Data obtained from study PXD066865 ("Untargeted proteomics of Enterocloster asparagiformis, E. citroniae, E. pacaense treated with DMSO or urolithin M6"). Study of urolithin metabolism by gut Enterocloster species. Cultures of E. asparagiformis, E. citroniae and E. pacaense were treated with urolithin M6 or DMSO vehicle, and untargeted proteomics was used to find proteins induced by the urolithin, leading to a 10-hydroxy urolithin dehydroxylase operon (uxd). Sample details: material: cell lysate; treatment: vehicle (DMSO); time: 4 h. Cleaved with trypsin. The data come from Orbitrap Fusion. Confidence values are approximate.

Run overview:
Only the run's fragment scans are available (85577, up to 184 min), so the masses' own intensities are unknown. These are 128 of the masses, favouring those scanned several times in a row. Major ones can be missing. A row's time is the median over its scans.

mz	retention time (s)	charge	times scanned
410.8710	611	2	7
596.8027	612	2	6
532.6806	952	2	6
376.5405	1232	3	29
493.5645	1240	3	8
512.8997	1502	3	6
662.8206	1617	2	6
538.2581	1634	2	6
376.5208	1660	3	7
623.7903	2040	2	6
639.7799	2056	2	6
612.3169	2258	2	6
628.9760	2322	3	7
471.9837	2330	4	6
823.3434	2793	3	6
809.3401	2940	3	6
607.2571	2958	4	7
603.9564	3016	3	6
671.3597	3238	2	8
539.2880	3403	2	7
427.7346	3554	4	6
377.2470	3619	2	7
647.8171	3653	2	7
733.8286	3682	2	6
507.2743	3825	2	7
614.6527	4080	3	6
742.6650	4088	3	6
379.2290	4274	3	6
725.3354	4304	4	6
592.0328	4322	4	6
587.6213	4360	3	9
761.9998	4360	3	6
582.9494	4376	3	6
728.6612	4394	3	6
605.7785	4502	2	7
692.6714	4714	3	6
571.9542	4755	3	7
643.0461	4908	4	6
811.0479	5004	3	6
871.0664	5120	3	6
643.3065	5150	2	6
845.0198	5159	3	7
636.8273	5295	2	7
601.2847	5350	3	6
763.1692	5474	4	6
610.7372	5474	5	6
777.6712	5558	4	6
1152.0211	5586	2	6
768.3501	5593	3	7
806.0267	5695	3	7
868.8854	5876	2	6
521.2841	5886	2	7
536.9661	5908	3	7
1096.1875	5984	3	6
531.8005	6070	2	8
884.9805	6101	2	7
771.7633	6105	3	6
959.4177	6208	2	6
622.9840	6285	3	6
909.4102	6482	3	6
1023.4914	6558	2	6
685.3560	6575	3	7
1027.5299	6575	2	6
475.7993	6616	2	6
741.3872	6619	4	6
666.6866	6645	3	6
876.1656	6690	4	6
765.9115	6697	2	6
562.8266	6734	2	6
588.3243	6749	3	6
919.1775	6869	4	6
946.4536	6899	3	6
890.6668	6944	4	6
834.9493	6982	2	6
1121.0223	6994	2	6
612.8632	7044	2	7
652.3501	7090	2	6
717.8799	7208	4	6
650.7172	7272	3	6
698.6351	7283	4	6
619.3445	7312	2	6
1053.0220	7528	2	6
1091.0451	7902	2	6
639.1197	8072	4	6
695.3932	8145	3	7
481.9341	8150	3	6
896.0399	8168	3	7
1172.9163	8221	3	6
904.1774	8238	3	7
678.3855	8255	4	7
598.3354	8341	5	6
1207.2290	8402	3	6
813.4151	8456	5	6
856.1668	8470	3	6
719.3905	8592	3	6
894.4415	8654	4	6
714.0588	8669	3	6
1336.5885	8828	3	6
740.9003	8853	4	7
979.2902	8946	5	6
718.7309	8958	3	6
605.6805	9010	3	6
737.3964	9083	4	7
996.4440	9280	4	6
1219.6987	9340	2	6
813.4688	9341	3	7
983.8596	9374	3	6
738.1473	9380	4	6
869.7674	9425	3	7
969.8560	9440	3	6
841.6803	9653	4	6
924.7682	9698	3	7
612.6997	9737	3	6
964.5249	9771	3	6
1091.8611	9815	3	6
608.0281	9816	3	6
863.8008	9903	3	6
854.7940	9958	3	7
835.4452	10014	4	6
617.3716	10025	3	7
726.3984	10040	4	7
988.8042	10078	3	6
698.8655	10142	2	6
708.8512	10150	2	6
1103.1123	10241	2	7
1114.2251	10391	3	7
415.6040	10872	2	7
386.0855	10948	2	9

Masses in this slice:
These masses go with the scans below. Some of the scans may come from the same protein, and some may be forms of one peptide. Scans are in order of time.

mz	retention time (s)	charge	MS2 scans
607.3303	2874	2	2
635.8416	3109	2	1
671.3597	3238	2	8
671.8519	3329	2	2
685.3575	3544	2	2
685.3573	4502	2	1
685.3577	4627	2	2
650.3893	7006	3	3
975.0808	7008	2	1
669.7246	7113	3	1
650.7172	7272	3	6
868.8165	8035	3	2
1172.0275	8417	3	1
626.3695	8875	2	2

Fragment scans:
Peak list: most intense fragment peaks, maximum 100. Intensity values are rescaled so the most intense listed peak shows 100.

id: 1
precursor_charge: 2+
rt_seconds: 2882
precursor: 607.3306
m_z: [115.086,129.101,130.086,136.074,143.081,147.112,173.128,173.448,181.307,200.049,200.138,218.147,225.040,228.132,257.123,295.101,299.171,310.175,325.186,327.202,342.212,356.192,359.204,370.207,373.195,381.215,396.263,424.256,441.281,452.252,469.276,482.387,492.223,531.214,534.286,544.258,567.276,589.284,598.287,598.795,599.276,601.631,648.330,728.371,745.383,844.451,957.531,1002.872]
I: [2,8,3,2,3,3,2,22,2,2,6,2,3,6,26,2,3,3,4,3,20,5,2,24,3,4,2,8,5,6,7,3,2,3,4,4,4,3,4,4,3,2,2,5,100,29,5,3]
Rank 1: AANIVPNSTGAAK
Assignment confidence: confident, 99%
Also possible: n/a
Protein: Glyceraldehyde-3-phosphate dehydrogenase (gap, A0ABV1D812, Enterocloster hominis)
Peaks accounted for: y8 745.383, y9 844.451, b3 257.123, b4 370.207, a4 342.212, int. NIVP 424.256, y1-H2O 129.101, b5 469.276, b5-NH3 452.252, y2-H2O 200.138, int. NI 228.132, y10 957.531, a5 441.281, y6 534.286, int. NIV 327.202, y8(2+) 373.195, y1 147.112, int. ANI 299.171, b2 143.081, y1-NH3 130.086, y7 648.330, y2 218.147, a2 115.086

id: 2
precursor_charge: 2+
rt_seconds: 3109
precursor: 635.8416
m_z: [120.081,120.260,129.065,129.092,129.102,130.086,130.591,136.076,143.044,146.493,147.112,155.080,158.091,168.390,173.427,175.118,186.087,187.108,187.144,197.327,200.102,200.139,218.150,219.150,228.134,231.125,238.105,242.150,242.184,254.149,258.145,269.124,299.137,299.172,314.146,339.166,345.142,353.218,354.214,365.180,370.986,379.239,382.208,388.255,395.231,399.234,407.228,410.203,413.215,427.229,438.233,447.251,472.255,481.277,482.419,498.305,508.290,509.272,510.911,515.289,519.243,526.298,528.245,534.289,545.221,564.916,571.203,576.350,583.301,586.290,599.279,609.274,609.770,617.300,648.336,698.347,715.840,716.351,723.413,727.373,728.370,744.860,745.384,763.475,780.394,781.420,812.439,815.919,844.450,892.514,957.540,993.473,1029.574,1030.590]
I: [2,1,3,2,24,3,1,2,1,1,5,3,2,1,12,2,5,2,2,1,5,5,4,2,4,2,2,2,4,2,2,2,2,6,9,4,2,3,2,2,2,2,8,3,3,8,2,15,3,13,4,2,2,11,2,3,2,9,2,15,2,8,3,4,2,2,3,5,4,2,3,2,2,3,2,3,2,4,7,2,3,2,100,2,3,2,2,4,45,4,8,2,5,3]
Compared with scan 1, this peptide measures about 57.02 Da heavier. The peaks in common include that scan's y1, y2, y6, y7, y8, y9 and y10. Moved by the same mass: scan 1's b2 to 200.102 (b3 here), b3 to 314.146 (b4 here), b4 to 427.229 (b5 here), b5 to 526.298 (b6 here).
Rank 1: GAANIVPNSTGAAK
Assignment confidence: confident, 99%
Also possible: n/a
Protein: Glyceraldehyde-3-phosphate dehydrogenase (gap, A0ABV1D812, Enterocloster hominis)
Peaks accounted for: y8 745.384, y9 844.450, y1-H2O 129.102, b5-NH3 410.203, b5 427.229, b4 314.146, b6-NH3 509.272, b6 526.298, a5 399.234, y10 957.540, int. ANI 299.172, int. AN 186.087, b3 200.102, y1 147.112, y2-H2O 200.139, int. NI 228.134, y6 534.289, y2 218.150, a6 498.305, y1-NH3 130.086, b2 129.065, int. PNSTGA 528.245, y8-H2O 727.373, int. PNS 299.137, b6-H2O 508.290, y7 648.336, y5 447.251, int. AN-CO 158.091

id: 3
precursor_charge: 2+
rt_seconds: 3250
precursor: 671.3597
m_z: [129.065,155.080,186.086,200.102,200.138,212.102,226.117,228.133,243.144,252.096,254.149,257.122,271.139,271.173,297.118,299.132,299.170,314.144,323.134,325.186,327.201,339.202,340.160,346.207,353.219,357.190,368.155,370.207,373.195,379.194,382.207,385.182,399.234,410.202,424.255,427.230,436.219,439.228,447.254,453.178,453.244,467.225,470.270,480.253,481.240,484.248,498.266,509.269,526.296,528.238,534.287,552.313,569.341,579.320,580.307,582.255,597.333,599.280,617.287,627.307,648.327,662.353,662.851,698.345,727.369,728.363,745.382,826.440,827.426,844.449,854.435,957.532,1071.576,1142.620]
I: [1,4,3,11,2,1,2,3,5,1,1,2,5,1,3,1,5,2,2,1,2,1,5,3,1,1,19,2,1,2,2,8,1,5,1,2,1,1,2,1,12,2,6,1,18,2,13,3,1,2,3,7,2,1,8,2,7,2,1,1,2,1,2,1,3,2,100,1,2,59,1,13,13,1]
Relative to scan 2, this peptide measures about 71.04 Da heavier. Shared peaks include scan 2's y5, y6, y7, y8, y9 and y10. Shifted by that mass: scan 2's b2 to 200.102 (b3 here), b3 to 271.139 (b4 here), b4 to 385.182 (b5 here), b5 to 498.266 (b6 here), b6 to 597.333 (b7 here).
Rank 1: AGAANIVPNSTGAAK
Assignment confidence: confident, 99%
Also possible: n/a
Protein: Glyceraldehyde-3-phosphate dehydrogenase (gap, A0ABV1D812, Enterocloster hominis)
Peaks accounted for: y8 745.382, y9 844.449, b5-NH3 368.155, b6-NH3 481.240, y10 957.532, b6 498.266, y11 1071.576, b3 200.102, b7-NH3 580.307, b5 385.182, b7 597.333, a6 470.270, b4 271.139, int. ANI 299.170, a4 243.144, y4 346.207, y6 534.287, int. NI 228.133, y8-H2O 727.369, int. AN 186.086, a7 569.341, int. GAAN 314.144, y7 648.327, int. PNSTGA 528.238, y2-H2O 200.138, y5 447.254, int. AANI 370.207, int. NIV 327.201, int. AAN 257.122, y9-NH3 827.426, y12 1142.620, b6-H2O 480.253, y9-H2O 826.440, b2 129.065, int. PNS 299.132, b7-H2O 579.320, int. NIVP 424.255, int. PN 212.102, p-H2O(2+) 662.353, y8(2+) 373.195, y3-H2O 271.173

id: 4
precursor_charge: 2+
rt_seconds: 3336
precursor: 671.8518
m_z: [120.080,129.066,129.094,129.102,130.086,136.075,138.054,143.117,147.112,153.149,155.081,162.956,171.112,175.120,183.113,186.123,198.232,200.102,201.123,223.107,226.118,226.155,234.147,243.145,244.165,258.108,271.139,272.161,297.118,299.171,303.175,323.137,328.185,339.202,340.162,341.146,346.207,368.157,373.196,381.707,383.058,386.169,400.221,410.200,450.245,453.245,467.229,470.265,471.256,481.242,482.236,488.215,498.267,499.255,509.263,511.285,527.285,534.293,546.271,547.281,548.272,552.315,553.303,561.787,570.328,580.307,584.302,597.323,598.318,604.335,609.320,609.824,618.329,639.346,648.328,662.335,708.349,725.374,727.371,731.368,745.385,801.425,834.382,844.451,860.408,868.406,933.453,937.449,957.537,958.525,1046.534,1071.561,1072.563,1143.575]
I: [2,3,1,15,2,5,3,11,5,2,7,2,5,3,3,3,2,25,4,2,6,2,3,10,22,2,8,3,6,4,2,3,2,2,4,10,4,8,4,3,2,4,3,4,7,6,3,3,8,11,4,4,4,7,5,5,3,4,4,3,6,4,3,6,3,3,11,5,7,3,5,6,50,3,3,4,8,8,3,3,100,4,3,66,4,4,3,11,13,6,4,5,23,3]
Against scan 3, the neutral mass is about 0.98 Da heavier. The peaks in common include scan 3's b4, y4, y6, y7, y8, y8(2+), y9 and y10. Shifted by that mass: that scan's b5 to 386.169, b6 to 499.255, b7 to 598.318, y11 to 1072.563.
Rank 1: AGAAN[Deamidated]IVPNSTGAAK
Assignment confidence: confident, 99%
Also possible: n/a
Protein: Glyceraldehyde-3-phosphate dehydrogenase (gap, A0ABV1D812, Enterocloster hominis)
Peaks accounted for: y8 745.385, y9 844.451, b3 200.102, y11 1072.563, y1-H2O 129.102, y10 957.537, b6-H2O 481.242, a4 243.145, b5-H2O 368.157, a6 471.256, b4 271.139, b6 499.255, b7 598.318, y1 147.112, y2-NH3 201.123, b5 386.169, y6 534.293, y4 346.207, y8(2+) 373.196, y10-H2O(2+) 470.265, y3-NH3 272.161, b2 129.066, y7 648.328, y8-H2O 727.371, a7 570.328, b7-H2O 580.307, int. N[Deamidated]IV 328.185, int. AAN[Deamidated] 258.108, y1-NH3 130.086

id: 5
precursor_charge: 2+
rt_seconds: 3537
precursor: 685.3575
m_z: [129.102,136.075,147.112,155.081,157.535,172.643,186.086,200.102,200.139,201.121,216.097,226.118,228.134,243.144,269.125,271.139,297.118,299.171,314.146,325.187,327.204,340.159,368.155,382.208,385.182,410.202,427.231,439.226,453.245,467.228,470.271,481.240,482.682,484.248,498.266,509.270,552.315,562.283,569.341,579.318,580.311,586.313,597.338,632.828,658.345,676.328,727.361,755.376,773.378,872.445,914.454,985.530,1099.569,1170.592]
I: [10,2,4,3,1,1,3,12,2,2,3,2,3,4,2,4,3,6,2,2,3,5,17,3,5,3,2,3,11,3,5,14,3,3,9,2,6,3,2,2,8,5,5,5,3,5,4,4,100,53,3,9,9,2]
Against scan 3, this peptide measures about 28.00 Da heavier. Recurring here: that scan's b3, b4, b5, b6 and b7. Shifted by that mass: that scan's y6 to 562.283, y7 to 676.328, y8 to 773.378, y9 to 872.445, y10 to 985.530.
Rank 1: AGAANIVPNS[Formyl]TGAAK
Assignment confidence: likely, 65%
Also possible: AGAANIVPNST[Formyl]GAAK (unlikely, 20%); something else (unlikely, 15%)
The fragments leave the site open.
Protein: Glyceraldehyde-3-phosphate dehydrogenase (gap, A0ABV1D812, Enterocloster hominis)
Peaks accounted for (first sequence): y8 773.378, y9 872.445, b5-NH3 368.155, b6-NH3 481.240, b3 200.102, y1-H2O 129.102, b6 498.266, y11 1099.569, y10 985.530, b7-NH3 580.311, int. ANI 299.171, b5 385.182, a6 470.271, b7 597.338, y7 676.328, y1 147.112, a4 243.144, b4 271.139, y6 562.283, int. AN 186.086, int. NI 228.134, int. NIV 327.204, a7 569.341, int. GAAN 314.146, b7-H2O 579.318, y2-H2O 200.139, y2-NH3 201.121

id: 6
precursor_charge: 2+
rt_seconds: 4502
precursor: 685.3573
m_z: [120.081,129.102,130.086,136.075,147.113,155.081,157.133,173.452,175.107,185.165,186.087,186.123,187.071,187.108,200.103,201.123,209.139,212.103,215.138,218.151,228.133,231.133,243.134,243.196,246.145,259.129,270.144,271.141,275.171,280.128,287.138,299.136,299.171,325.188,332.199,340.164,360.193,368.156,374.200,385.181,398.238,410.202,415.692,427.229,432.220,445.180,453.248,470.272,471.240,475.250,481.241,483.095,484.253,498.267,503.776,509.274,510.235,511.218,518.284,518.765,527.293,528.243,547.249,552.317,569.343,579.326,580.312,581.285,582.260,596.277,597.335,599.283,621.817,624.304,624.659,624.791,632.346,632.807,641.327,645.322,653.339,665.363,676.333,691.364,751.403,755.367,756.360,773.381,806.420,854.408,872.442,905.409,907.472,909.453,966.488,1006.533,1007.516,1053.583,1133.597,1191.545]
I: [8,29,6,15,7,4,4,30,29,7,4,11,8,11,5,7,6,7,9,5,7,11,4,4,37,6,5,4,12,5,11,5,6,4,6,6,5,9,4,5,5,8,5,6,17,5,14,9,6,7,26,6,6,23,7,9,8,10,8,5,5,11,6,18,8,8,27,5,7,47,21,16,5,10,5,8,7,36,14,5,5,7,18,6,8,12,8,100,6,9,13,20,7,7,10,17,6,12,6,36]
Rank 1: AGAANIVPNST[Formyl]GAAK
Assignment confidence: possible, 50%
Also possible: AGAANIVPNS[Formyl]TGAAK (unlikely, 15%); AGAANIVPNSTGAAK[Formyl] (unlikely, 5%); something else (unlikely, 30%)
The fragments leave the site open.
Protein: Glyceraldehyde-3-phosphate dehydrogenase (gap, A0ABV1D812, Enterocloster hominis), if the peptide is right
Peaks accounted for (first sequence): y8 773.381, y1-H2O 129.102, b7-NH3 580.312, b6-NH3 481.241, b6 498.267, b7 597.335, y7 676.333, y14-NH3(2+) 641.327, y9 872.442, y8-H2O 755.367, b5-NH3 368.156, a6 470.272, y8-NH3 756.360, a7 569.343, b7-H2O 579.326, y2-NH3 201.123, y1 147.113, y5 475.250, int. ANI 299.171, y1-NH3 130.086, b5 385.181, int. PNS 299.136, b3 200.103, int. ANIV 398.238, y2 218.151, b4 271.141

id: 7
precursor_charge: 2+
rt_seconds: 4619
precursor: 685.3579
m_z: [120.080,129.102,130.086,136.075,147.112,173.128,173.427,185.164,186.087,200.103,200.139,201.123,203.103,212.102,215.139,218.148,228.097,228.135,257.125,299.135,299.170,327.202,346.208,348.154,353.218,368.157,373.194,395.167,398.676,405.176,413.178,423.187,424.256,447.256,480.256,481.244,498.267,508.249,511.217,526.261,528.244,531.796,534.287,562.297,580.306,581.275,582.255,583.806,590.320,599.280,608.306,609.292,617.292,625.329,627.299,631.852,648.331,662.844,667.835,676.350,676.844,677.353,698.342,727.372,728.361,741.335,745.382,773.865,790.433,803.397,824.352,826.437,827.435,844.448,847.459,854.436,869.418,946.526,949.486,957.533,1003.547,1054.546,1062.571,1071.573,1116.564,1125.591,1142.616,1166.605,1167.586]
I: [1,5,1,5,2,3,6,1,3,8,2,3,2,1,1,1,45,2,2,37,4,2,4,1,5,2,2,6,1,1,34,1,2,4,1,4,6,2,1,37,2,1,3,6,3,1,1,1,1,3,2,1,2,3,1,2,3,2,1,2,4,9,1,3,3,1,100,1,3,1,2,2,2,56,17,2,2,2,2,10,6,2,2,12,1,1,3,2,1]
Compared with scan 3, this peptide measures about 28.00 Da heavier. The peaks in common include scan 3's y6, y7, y8, y8(2+), y9, y10, y11 and y12. Shifted by that mass: that scan's b3 to 228.097, b4 to 299.135, b5 to 413.178, b6 to 526.261, b7 to 625.329.
Rank 1: [Formyl]-AGAANIVPNSTGAAK
Assignment confidence: probable, 90%
Also possible: n/a
Protein: Glyceraldehyde-3-phosphate dehydrogenase (gap, A0ABV1D812, Enterocloster hominis)
Peaks accounted for: y8 745.382, y9 844.448, b3 228.097, b4 299.135, b6 526.261, b5 413.178, y11 1071.573, y10 957.533, a3 200.103, a6 498.267, b5-H2O 395.167, y1-H2O 129.102, p-NH3(2+) 676.844, int. ANI 299.170, y4 346.208, y5 447.256, y6 534.287, y8-H2O 727.372, int. AN 186.087, y2-NH3 201.123, b7 625.329, y8-NH3 728.361, y12 1142.616, y7 648.331, y2-H2O 200.139, int. NIVP 424.256, p-H2O(2+) 676.350, y1 147.112, b6-H2O 508.249, int. PNSTGA 528.244, y11-NH3 1054.546, b7-NH3 608.306, int. NI 228.135, y9-H2O 826.437, int. AAN 257.125, int. NIV 327.202, y8(2+) 373.194, int. PN 212.102, y12-NH3 1125.591, y1-NH3 130.086, y2 218.148

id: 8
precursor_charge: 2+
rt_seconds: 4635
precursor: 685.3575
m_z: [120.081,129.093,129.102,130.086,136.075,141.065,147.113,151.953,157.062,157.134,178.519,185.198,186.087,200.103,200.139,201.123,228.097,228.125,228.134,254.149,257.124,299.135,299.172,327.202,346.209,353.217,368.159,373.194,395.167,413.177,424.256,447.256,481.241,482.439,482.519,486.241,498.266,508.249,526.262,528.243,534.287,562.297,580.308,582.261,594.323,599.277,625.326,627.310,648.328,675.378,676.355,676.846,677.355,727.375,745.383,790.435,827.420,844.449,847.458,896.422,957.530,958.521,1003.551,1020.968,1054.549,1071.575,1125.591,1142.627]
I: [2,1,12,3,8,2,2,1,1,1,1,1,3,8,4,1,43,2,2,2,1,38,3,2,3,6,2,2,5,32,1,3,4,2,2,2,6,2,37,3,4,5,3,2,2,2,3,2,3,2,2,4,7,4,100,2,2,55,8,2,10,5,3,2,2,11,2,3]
The same precursor as scan 7 and at about the same time. The peaks in common include that scan's y6, y7, y8, y8(2+), y9, y10, y11 and y12.
Rank 1: [Formyl]-AGAANIVPNSTGAAK
Assignment confidence: probable, 90%
Also possible: n/a
Protein: Glyceraldehyde-3-phosphate dehydrogenase (gap, A0ABV1D812, Enterocloster hominis)
Peaks accounted for: y8 745.383, y9 844.449, b3 228.097, b4 299.135, b6 526.262, b5 413.177, y1-H2O 129.102, y11 1071.575, y10 957.530, a3 200.103, a6 498.266, b5-H2O 395.167, y8-H2O 727.375, y2-H2O 200.139, y6 534.287, p-NH3(2+) 676.846, int. ANI 299.172, y12 1142.627, y7 648.328, y4 346.209, int. PNSTGA 528.243, y1-NH3 130.086, int. AN 186.087, y5 447.256, b7 625.326, int. NI 228.134, p-H2O(2+) 676.355, y8(2+) 373.194, int. NIV 327.202, y12-NH3 1125.591, y1 147.113, b6-H2O 508.249, y9-NH3 827.420, y11-NH3 1054.549, int. NIVP 424.256, y2-NH3 201.123, int. AAN 257.124, b2 157.062

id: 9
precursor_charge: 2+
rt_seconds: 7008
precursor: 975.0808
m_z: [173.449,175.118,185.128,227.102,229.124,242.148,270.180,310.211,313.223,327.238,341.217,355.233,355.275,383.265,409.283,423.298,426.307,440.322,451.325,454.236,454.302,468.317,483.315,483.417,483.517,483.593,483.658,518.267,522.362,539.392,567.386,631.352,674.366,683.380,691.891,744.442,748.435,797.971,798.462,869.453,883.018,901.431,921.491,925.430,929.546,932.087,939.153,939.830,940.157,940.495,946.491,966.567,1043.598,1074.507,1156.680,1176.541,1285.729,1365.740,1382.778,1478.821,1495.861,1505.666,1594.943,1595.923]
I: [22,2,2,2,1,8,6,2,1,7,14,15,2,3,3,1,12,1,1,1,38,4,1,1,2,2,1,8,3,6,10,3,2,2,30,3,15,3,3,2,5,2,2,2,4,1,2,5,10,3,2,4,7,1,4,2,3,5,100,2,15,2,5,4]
Rank 1: AIGLVIPELNGKLIGSAQR
Assignment confidence: confident, 99%
Also possible: n/a
Protein: Glyceraldehyde-3-phosphate dehydrogenase (gap, A0ABV1D812, Enterocloster hominis)
Peaks accounted for: y13 1382.778, b5 454.302, y13(2+) 691.891, b4 355.233, y14 1495.861, y14(2+) 748.435, a5 426.307, b6 567.386, b3 242.148, y5 518.267, y10 1043.598, a4 327.238, a6 539.392, int. GLV 270.180, y15 1594.943, y13-NH3 1365.740, y17(2+) 883.018, y11 1156.680, y9 929.546, p-NH3(2+) 966.567, int. IGLV 383.265, y15(2+) 797.971, y7 744.442, y6 631.352, y12 1285.729, y1 175.118, b2 185.128, y13-NH3(2+) 683.380, y14-NH3 1478.821, int. PE 227.102, int. VIP 310.211, int. LVIP 423.298

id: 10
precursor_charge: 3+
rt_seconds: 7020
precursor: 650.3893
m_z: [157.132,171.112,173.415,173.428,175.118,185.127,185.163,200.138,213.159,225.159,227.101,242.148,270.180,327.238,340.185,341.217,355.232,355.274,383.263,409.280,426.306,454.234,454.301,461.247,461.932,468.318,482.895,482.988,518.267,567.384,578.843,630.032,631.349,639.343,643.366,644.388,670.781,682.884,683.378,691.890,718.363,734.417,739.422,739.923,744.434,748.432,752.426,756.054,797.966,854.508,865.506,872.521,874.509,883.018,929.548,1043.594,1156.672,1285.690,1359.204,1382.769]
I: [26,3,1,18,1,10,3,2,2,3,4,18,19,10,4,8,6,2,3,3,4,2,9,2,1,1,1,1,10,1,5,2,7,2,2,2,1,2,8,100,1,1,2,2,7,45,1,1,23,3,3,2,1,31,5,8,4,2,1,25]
Same neutral mass as scan 9, in a different charge state and at about the same time. The peaks in common include that scan's y9, y10, y11, y13, y13(2+), y14(2+), y15(2+) and y17(2+).
Rank 1: AIGLVIPELNGKLIGSAQR
Assignment confidence: confident, 99%
Also possible: n/a
Protein: Glyceraldehyde-3-phosphate dehydrogenase (gap, A0ABV1D812, Enterocloster hominis)
Peaks accounted for: y13(2+) 691.890, y14(2+) 748.432, y17(2+) 883.018, a2 157.132, y13 1382.769, y15(2+) 797.966, int. GLV 270.180, b3 242.148, y5 518.267, a4 327.238, b2 185.127, b5 454.301, y10 1043.594, y13-NH3(2+) 683.378, y7 744.434, y6 631.349, b4 355.232, y9 929.548, y11(2+) 578.843, a5 426.306, y11 1156.672, int. PE 227.101, int. IPE 340.185, int. LV-CO 185.163, y16(2+) 854.508, int. IGLV 383.263, int. IG 171.112, y13-H2O(2+) 682.884, int. PELNGK 639.343, y14-NH3(2+) 739.923, y12(2+) 643.366, y4 461.247, int. LV 213.159, y8 872.521, p-H2O(3+) 644.388, y14-H2O(2+) 739.422, y17-NH3(2+) 874.509, y1 175.118, b6 567.384

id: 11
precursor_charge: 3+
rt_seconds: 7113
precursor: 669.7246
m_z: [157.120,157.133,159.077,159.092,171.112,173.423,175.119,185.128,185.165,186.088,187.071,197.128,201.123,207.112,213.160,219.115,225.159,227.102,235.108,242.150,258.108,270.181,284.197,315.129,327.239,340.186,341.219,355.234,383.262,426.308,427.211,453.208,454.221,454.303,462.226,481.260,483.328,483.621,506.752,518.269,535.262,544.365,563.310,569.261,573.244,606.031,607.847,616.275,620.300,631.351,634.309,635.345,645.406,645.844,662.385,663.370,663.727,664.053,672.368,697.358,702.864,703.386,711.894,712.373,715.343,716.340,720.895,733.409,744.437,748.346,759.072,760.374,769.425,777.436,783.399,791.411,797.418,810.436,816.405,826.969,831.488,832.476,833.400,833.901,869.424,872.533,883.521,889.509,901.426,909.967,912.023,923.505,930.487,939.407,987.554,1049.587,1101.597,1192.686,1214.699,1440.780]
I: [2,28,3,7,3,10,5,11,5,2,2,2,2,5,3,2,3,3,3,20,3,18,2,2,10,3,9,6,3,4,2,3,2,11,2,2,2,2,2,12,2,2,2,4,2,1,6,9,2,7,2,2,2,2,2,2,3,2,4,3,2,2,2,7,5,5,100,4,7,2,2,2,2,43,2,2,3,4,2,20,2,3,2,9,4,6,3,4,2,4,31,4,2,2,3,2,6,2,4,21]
Relative to scan 9, the neutral mass is about 58.00 Da heavier. The peaks in common include that scan's b2, b3, b4, b5, y1, y5, y6 and y7. Shifted by that mass, divided by the ion's charge: scan 9's y9 to 987.554, y10 to 1101.597, y13 to 1440.780, y13(2+) to 720.895, y14(2+) to 777.436.
Rank 1: AIGLVIPELNGK[Carboxymethyl]LIGSAQR
Assignment confidence: possible, 55%
Also possible: something else (possible, 45%)
Protein: Glyceraldehyde-3-phosphate dehydrogenase (gap, A0ABV1D812, Enterocloster hominis), if the peptide is right
Peaks accounted for: y13(2+) 720.895, y14(2+) 777.436, y17(2+) 912.023, a2 157.133, y13 1440.780, b3 242.150, y15(2+) 826.969, int. GLV 270.181, y5 518.269, b2 185.128, b5 454.303, a4 327.239, y6 631.351, y7 744.437, b4 355.234, y10 1101.597, y11(2+) 607.847, y1 175.119, int. LV-CO 185.165, a5 426.308, y12(2+) 672.368, int. IGLV 383.262, int. IG 171.112, y16(2+) 883.521, y9 987.554, int. PE 227.102, int. LV 213.160, p-H2O(3+) 663.727, int. IPE 340.186, int. SA 159.077, int. IGL 284.197, y13-H2O(2+) 711.894, p-NH3(3+) 664.053

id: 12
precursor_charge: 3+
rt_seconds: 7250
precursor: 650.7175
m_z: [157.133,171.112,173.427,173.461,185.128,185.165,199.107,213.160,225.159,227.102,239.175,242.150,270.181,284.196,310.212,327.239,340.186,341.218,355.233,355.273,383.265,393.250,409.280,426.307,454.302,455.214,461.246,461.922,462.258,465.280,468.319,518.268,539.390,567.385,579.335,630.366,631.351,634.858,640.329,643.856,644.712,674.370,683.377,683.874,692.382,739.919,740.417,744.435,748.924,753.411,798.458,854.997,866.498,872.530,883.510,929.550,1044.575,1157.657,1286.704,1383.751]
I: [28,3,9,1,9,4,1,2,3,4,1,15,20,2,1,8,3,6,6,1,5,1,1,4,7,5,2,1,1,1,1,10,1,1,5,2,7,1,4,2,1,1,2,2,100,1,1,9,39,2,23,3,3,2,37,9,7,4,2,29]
Against scan 9, the neutral mass is about 0.98 Da heavier. Recurring here: that scan's b3, b4, b5, b6, y5, y6, y7 and y9. Moved by the same mass, divided by the ion's charge: scan 9's y10 to 1044.575, y11 to 1157.657, y12 to 1286.704, y13 to 1383.751, y13(2+) to 692.382.
Rank 1: AIGLVIPELN[Deamidated]GKLIGSAQR
Assignment confidence: confident, 99%
Also possible: n/a
Protein: Glyceraldehyde-3-phosphate dehydrogenase (gap, A0ABV1D812, Enterocloster hominis)
Peaks accounted for: y13(2+) 692.382, y14(2+) 748.924, y17(2+) 883.510, y13 1383.751, a2 157.133, y15(2+) 798.458, int. GLV 270.181, b3 242.150, y5 518.268, b2 185.128, y9 929.550, y7 744.435, a4 327.239, y10 1044.575, b5 454.302, y6 631.351, b4 355.233, y11(2+) 579.335, int. IGLV 383.265, int. PELN[Deamidated] 455.214, y11 1157.657, int. PE 227.102, a5 426.307, int. PELN[Deamidated]GK 640.329, int. LV-CO 185.165, y16(2+) 854.997, int. IPE 340.186, int. IG 171.112, y13-NH3(2+) 683.874, y13-H2O(2+) 683.377, y12 1286.704, y12(2+) 643.856, y8 872.530, int. LV 213.160, int. IGL 284.196, y4 461.246, y14-NH3(2+) 740.417, p-H2O(3+) 644.712, int. KLI 355.273, b6 567.385, y9(2+) 465.280, a6 539.390, y14-H2O(2+) 739.919, int. VIP 310.212, int. PE-CO 199.107

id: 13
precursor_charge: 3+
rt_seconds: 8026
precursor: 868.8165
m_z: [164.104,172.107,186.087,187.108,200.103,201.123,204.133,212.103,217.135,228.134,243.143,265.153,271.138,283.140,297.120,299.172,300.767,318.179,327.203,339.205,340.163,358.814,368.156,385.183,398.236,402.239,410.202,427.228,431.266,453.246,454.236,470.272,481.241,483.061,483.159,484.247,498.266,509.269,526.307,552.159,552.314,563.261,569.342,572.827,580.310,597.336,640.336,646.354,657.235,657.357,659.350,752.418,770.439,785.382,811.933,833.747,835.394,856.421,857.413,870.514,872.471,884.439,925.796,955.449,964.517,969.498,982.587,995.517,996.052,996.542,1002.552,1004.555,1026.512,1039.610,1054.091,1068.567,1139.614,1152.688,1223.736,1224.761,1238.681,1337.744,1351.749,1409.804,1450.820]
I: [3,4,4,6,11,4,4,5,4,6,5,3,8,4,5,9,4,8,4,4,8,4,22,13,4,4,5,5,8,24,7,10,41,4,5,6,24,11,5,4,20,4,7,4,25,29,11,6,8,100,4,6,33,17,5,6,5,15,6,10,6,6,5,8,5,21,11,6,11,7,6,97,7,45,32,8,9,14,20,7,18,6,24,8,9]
Against scan 3, the neutral mass is about 1262.72 Da heavier. Recurring here: that scan's b3, b4, b5, b6 and b7. Shifted by that mass, divided by the ion's charge: scan 3's y8(2+) to 1004.555 (y20(2+) here).
Rank 1: AGAANIVPNSTGAAK[Carboxymethyl]AIGLVIPELNGK
Assignment confidence: likely, 65%
Also possible: something else (unlikely, 35%)
Protein: Glyceraldehyde-3-phosphate dehydrogenase (gap, A0ABV1D812, Enterocloster hominis), if the peptide is right
Peaks accounted for: y6 657.357, y20(2+) 1004.555, y10 1039.610, b6-NH3 481.241, y7 770.439, y21(2+) 1054.091, b7 597.336, b7-NH3 580.310, b6 498.266, b5-NH3 368.156, y12 1223.736, y25(2+) 1238.681, y11 1152.688, b5 385.183, y6-NH3 640.336, b3 200.103, y9 982.587, y20-NH3(2+) 996.052, a6 470.272, int. ANI 299.172, y3 318.179, y4 431.266, b4 271.138, a7 569.342, y7-H2O 752.418, y2-NH3 187.108, int. NI 228.134, a4 243.143, b18(2+) 811.933, int. PN 212.103, int. ANIV 398.236, a3 172.107, int. AN 186.087, y2 204.133, int. NIV 327.203

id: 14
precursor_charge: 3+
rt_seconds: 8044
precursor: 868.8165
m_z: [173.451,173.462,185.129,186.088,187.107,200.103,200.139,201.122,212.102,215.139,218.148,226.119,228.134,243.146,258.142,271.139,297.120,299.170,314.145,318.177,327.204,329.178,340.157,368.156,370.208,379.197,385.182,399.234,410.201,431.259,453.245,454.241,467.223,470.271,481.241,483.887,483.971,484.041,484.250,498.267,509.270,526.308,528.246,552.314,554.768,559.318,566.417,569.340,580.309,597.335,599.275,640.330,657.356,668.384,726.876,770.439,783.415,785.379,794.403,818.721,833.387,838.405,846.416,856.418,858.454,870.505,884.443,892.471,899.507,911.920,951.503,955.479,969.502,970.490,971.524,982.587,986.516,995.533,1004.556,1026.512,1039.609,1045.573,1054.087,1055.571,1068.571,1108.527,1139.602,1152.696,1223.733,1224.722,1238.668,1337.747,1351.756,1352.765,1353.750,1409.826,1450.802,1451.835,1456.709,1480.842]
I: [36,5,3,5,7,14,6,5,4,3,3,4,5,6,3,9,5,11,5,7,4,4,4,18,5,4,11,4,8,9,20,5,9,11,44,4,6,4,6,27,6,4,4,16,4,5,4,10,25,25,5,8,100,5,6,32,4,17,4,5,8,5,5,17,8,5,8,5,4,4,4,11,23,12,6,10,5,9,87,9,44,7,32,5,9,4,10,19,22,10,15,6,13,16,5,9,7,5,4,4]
Compared with scan 3, the neutral mass is about 1262.72 Da heavier. Shared peaks include that scan's b3, b4, b5, b6 and b7. Shifted by that mass, divided by the ion's charge: scan 3's y8(2+) to 1004.556 (y20(2+) here).
Rank 1: AGAANIVPNSTGAAK[Carboxymethyl]AIGLVIPELNGK
Assignment confidence: likely, 75%
Also possible: something else (unlikely, 25%)
Protein: Glyceraldehyde-3-phosphate dehydrogenase (gap, A0ABV1D812, Enterocloster hominis), if the peptide is right
Peaks accounted for: y6 657.356, y20(2+) 1004.556, y10 1039.609, b6-NH3 481.241, y21(2+) 1054.087, y7 770.439, b6 498.267, b7-NH3 580.309, b7 597.335, y12 1223.733, y11 1152.696, b5-NH3 368.156, b3 200.103, b5 385.182, a6 470.271, int. ANI 299.170, y9 982.587, a7 569.340, b4 271.139, y13 1409.826, y4 431.259, y6-NH3 640.330, y2-NH3 187.107, y3 318.177, y21-NH3(2+) 1045.573, a4 243.146, b16(2+) 726.876, int. NI-CO 200.139, int. NI 228.134, int. AANI 370.208, int. GAAN 314.145, int. AN 186.088, int. PN 212.102, b17(2+) 783.415, int. NIV 327.204, y6(2+) 329.178, int. AK[Carboxymethyl] 258.142, int. AI 185.129

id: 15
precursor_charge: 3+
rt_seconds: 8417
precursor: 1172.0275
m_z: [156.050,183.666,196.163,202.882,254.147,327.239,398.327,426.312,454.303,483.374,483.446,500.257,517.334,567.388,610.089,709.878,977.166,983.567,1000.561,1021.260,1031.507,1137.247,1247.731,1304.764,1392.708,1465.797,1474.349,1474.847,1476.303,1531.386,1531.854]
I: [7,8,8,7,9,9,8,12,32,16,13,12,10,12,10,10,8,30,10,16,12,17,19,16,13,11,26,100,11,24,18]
Relative to scan 12, the neutral mass is about 1563.93 Da heavier. Recurring here: scan 12's b5 and b6. Moved by the same mass, divided by the ion's charge: that scan's y13(2+) to 1474.349 (y29(2+) here).
Rank 1: AIGLVIPELN[Deamidated]GKLIGSAQRVPVPTGSTTILTAVVK
Assignment confidence: possible, 55%
Also possible: something else (possible, 45%)
Protein: Glyceraldehyde-3-phosphate dehydrogenase (gap, A0ABV1D812, Enterocloster hominis), if the peptide is right
Peaks accounted for: b5 454.303, y29(2+) 1474.349, y26(2+) 1304.764, a5 426.312, b6 567.388, y5 517.334, y3-H2O 327.239

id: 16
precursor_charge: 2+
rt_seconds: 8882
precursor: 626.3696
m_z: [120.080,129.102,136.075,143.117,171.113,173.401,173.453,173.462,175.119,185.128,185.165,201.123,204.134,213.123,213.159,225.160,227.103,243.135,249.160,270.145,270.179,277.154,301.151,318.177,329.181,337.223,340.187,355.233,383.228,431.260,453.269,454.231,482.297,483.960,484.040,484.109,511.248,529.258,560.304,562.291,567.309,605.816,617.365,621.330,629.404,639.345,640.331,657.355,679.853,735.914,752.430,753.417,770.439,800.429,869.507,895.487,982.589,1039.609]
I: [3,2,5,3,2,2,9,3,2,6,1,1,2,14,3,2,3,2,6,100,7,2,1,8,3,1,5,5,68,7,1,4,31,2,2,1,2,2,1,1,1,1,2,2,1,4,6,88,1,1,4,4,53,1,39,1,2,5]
Rank 1: [Formyl]-AIGLVIPELNGK
Assignment confidence: probable, 90%
Also possible: n/a
Protein: Glyceraldehyde-3-phosphate dehydrogenase (gap, A0ABV1D812, Enterocloster hominis)
Peaks accounted for: b3 270.145, y6 657.355, b4 383.228, y7 770.439, y8 869.507, b5 482.297, b2 213.123, y3 318.177, int. GLV 270.179, y4 431.260, a2 185.128, y6-NH3 640.331, a4 355.233, y10 1039.609, int. IPE 340.187, y6-H2O 639.345, int. PELN 454.231, y7-NH3 753.417, y7-H2O 752.430, int. LV 213.159, int. PE 227.103, int. IG-CO 143.117, y6(2+) 329.181, y9 982.589, y1-H2O 129.102, int. IG 171.113, int. PELNG 511.248, int. EL 243.135, y2 204.134, p-H2O(2+) 617.365, y5 560.304, int. LV-CO 185.165, y3-NH3 301.151, int. IPEL 453.269

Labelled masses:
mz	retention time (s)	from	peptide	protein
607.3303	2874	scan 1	AANIVPNSTGAAK	gap
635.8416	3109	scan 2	GAANIVPNSTGAAK	gap
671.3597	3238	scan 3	AGAANIVPNSTGAAK	gap
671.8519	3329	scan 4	AGAAN[Deamidated]IVPNSTGAAK	gap
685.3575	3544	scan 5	AGAANIVPNS[Formyl]TGAAK (site uncertain)	gap
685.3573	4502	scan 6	AGAANIVPNST[Formyl]GAAK (only a guess)	gap, if the peptide is right
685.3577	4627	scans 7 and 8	[Formyl]-AGAANIVPNSTGAAK	gap
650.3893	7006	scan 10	AIGLVIPELNGKLIGSAQR	gap
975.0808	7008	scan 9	AIGLVIPELNGKLIGSAQR	gap
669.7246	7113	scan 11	AIGLVIPELNGK[Carboxymethyl]LIGSAQR (uncertain)	gap, if the peptide is right
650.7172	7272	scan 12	AIGLVIPELN[Deamidated]GKLIGSAQR	gap
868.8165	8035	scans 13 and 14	AGAANIVPNSTGAAK[Carboxymethyl]AIGLVIPELNGK (uncertain)	gap, if the peptide is right
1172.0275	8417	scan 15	AIGLVIPELN[Deamidated]GKLIGSAQRVPVPTGSTTILTAVVK (uncertain)	gap, if the peptide is right
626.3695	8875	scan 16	[Formyl]-AIGLVIPELNGK	gap

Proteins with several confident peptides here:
- Scans 1, 2, 3, 4, 5, 7, 8, 9, 10, 12 and 16: 5 peptides of Glyceraldehyde-3-phosphate dehydrogenase (gap, A0ABV1D812, Enterocloster hominis). These scans cover residues 208-241 of its 343 residues. Scans 6, 11, 13, 14 and 15 may belong here too.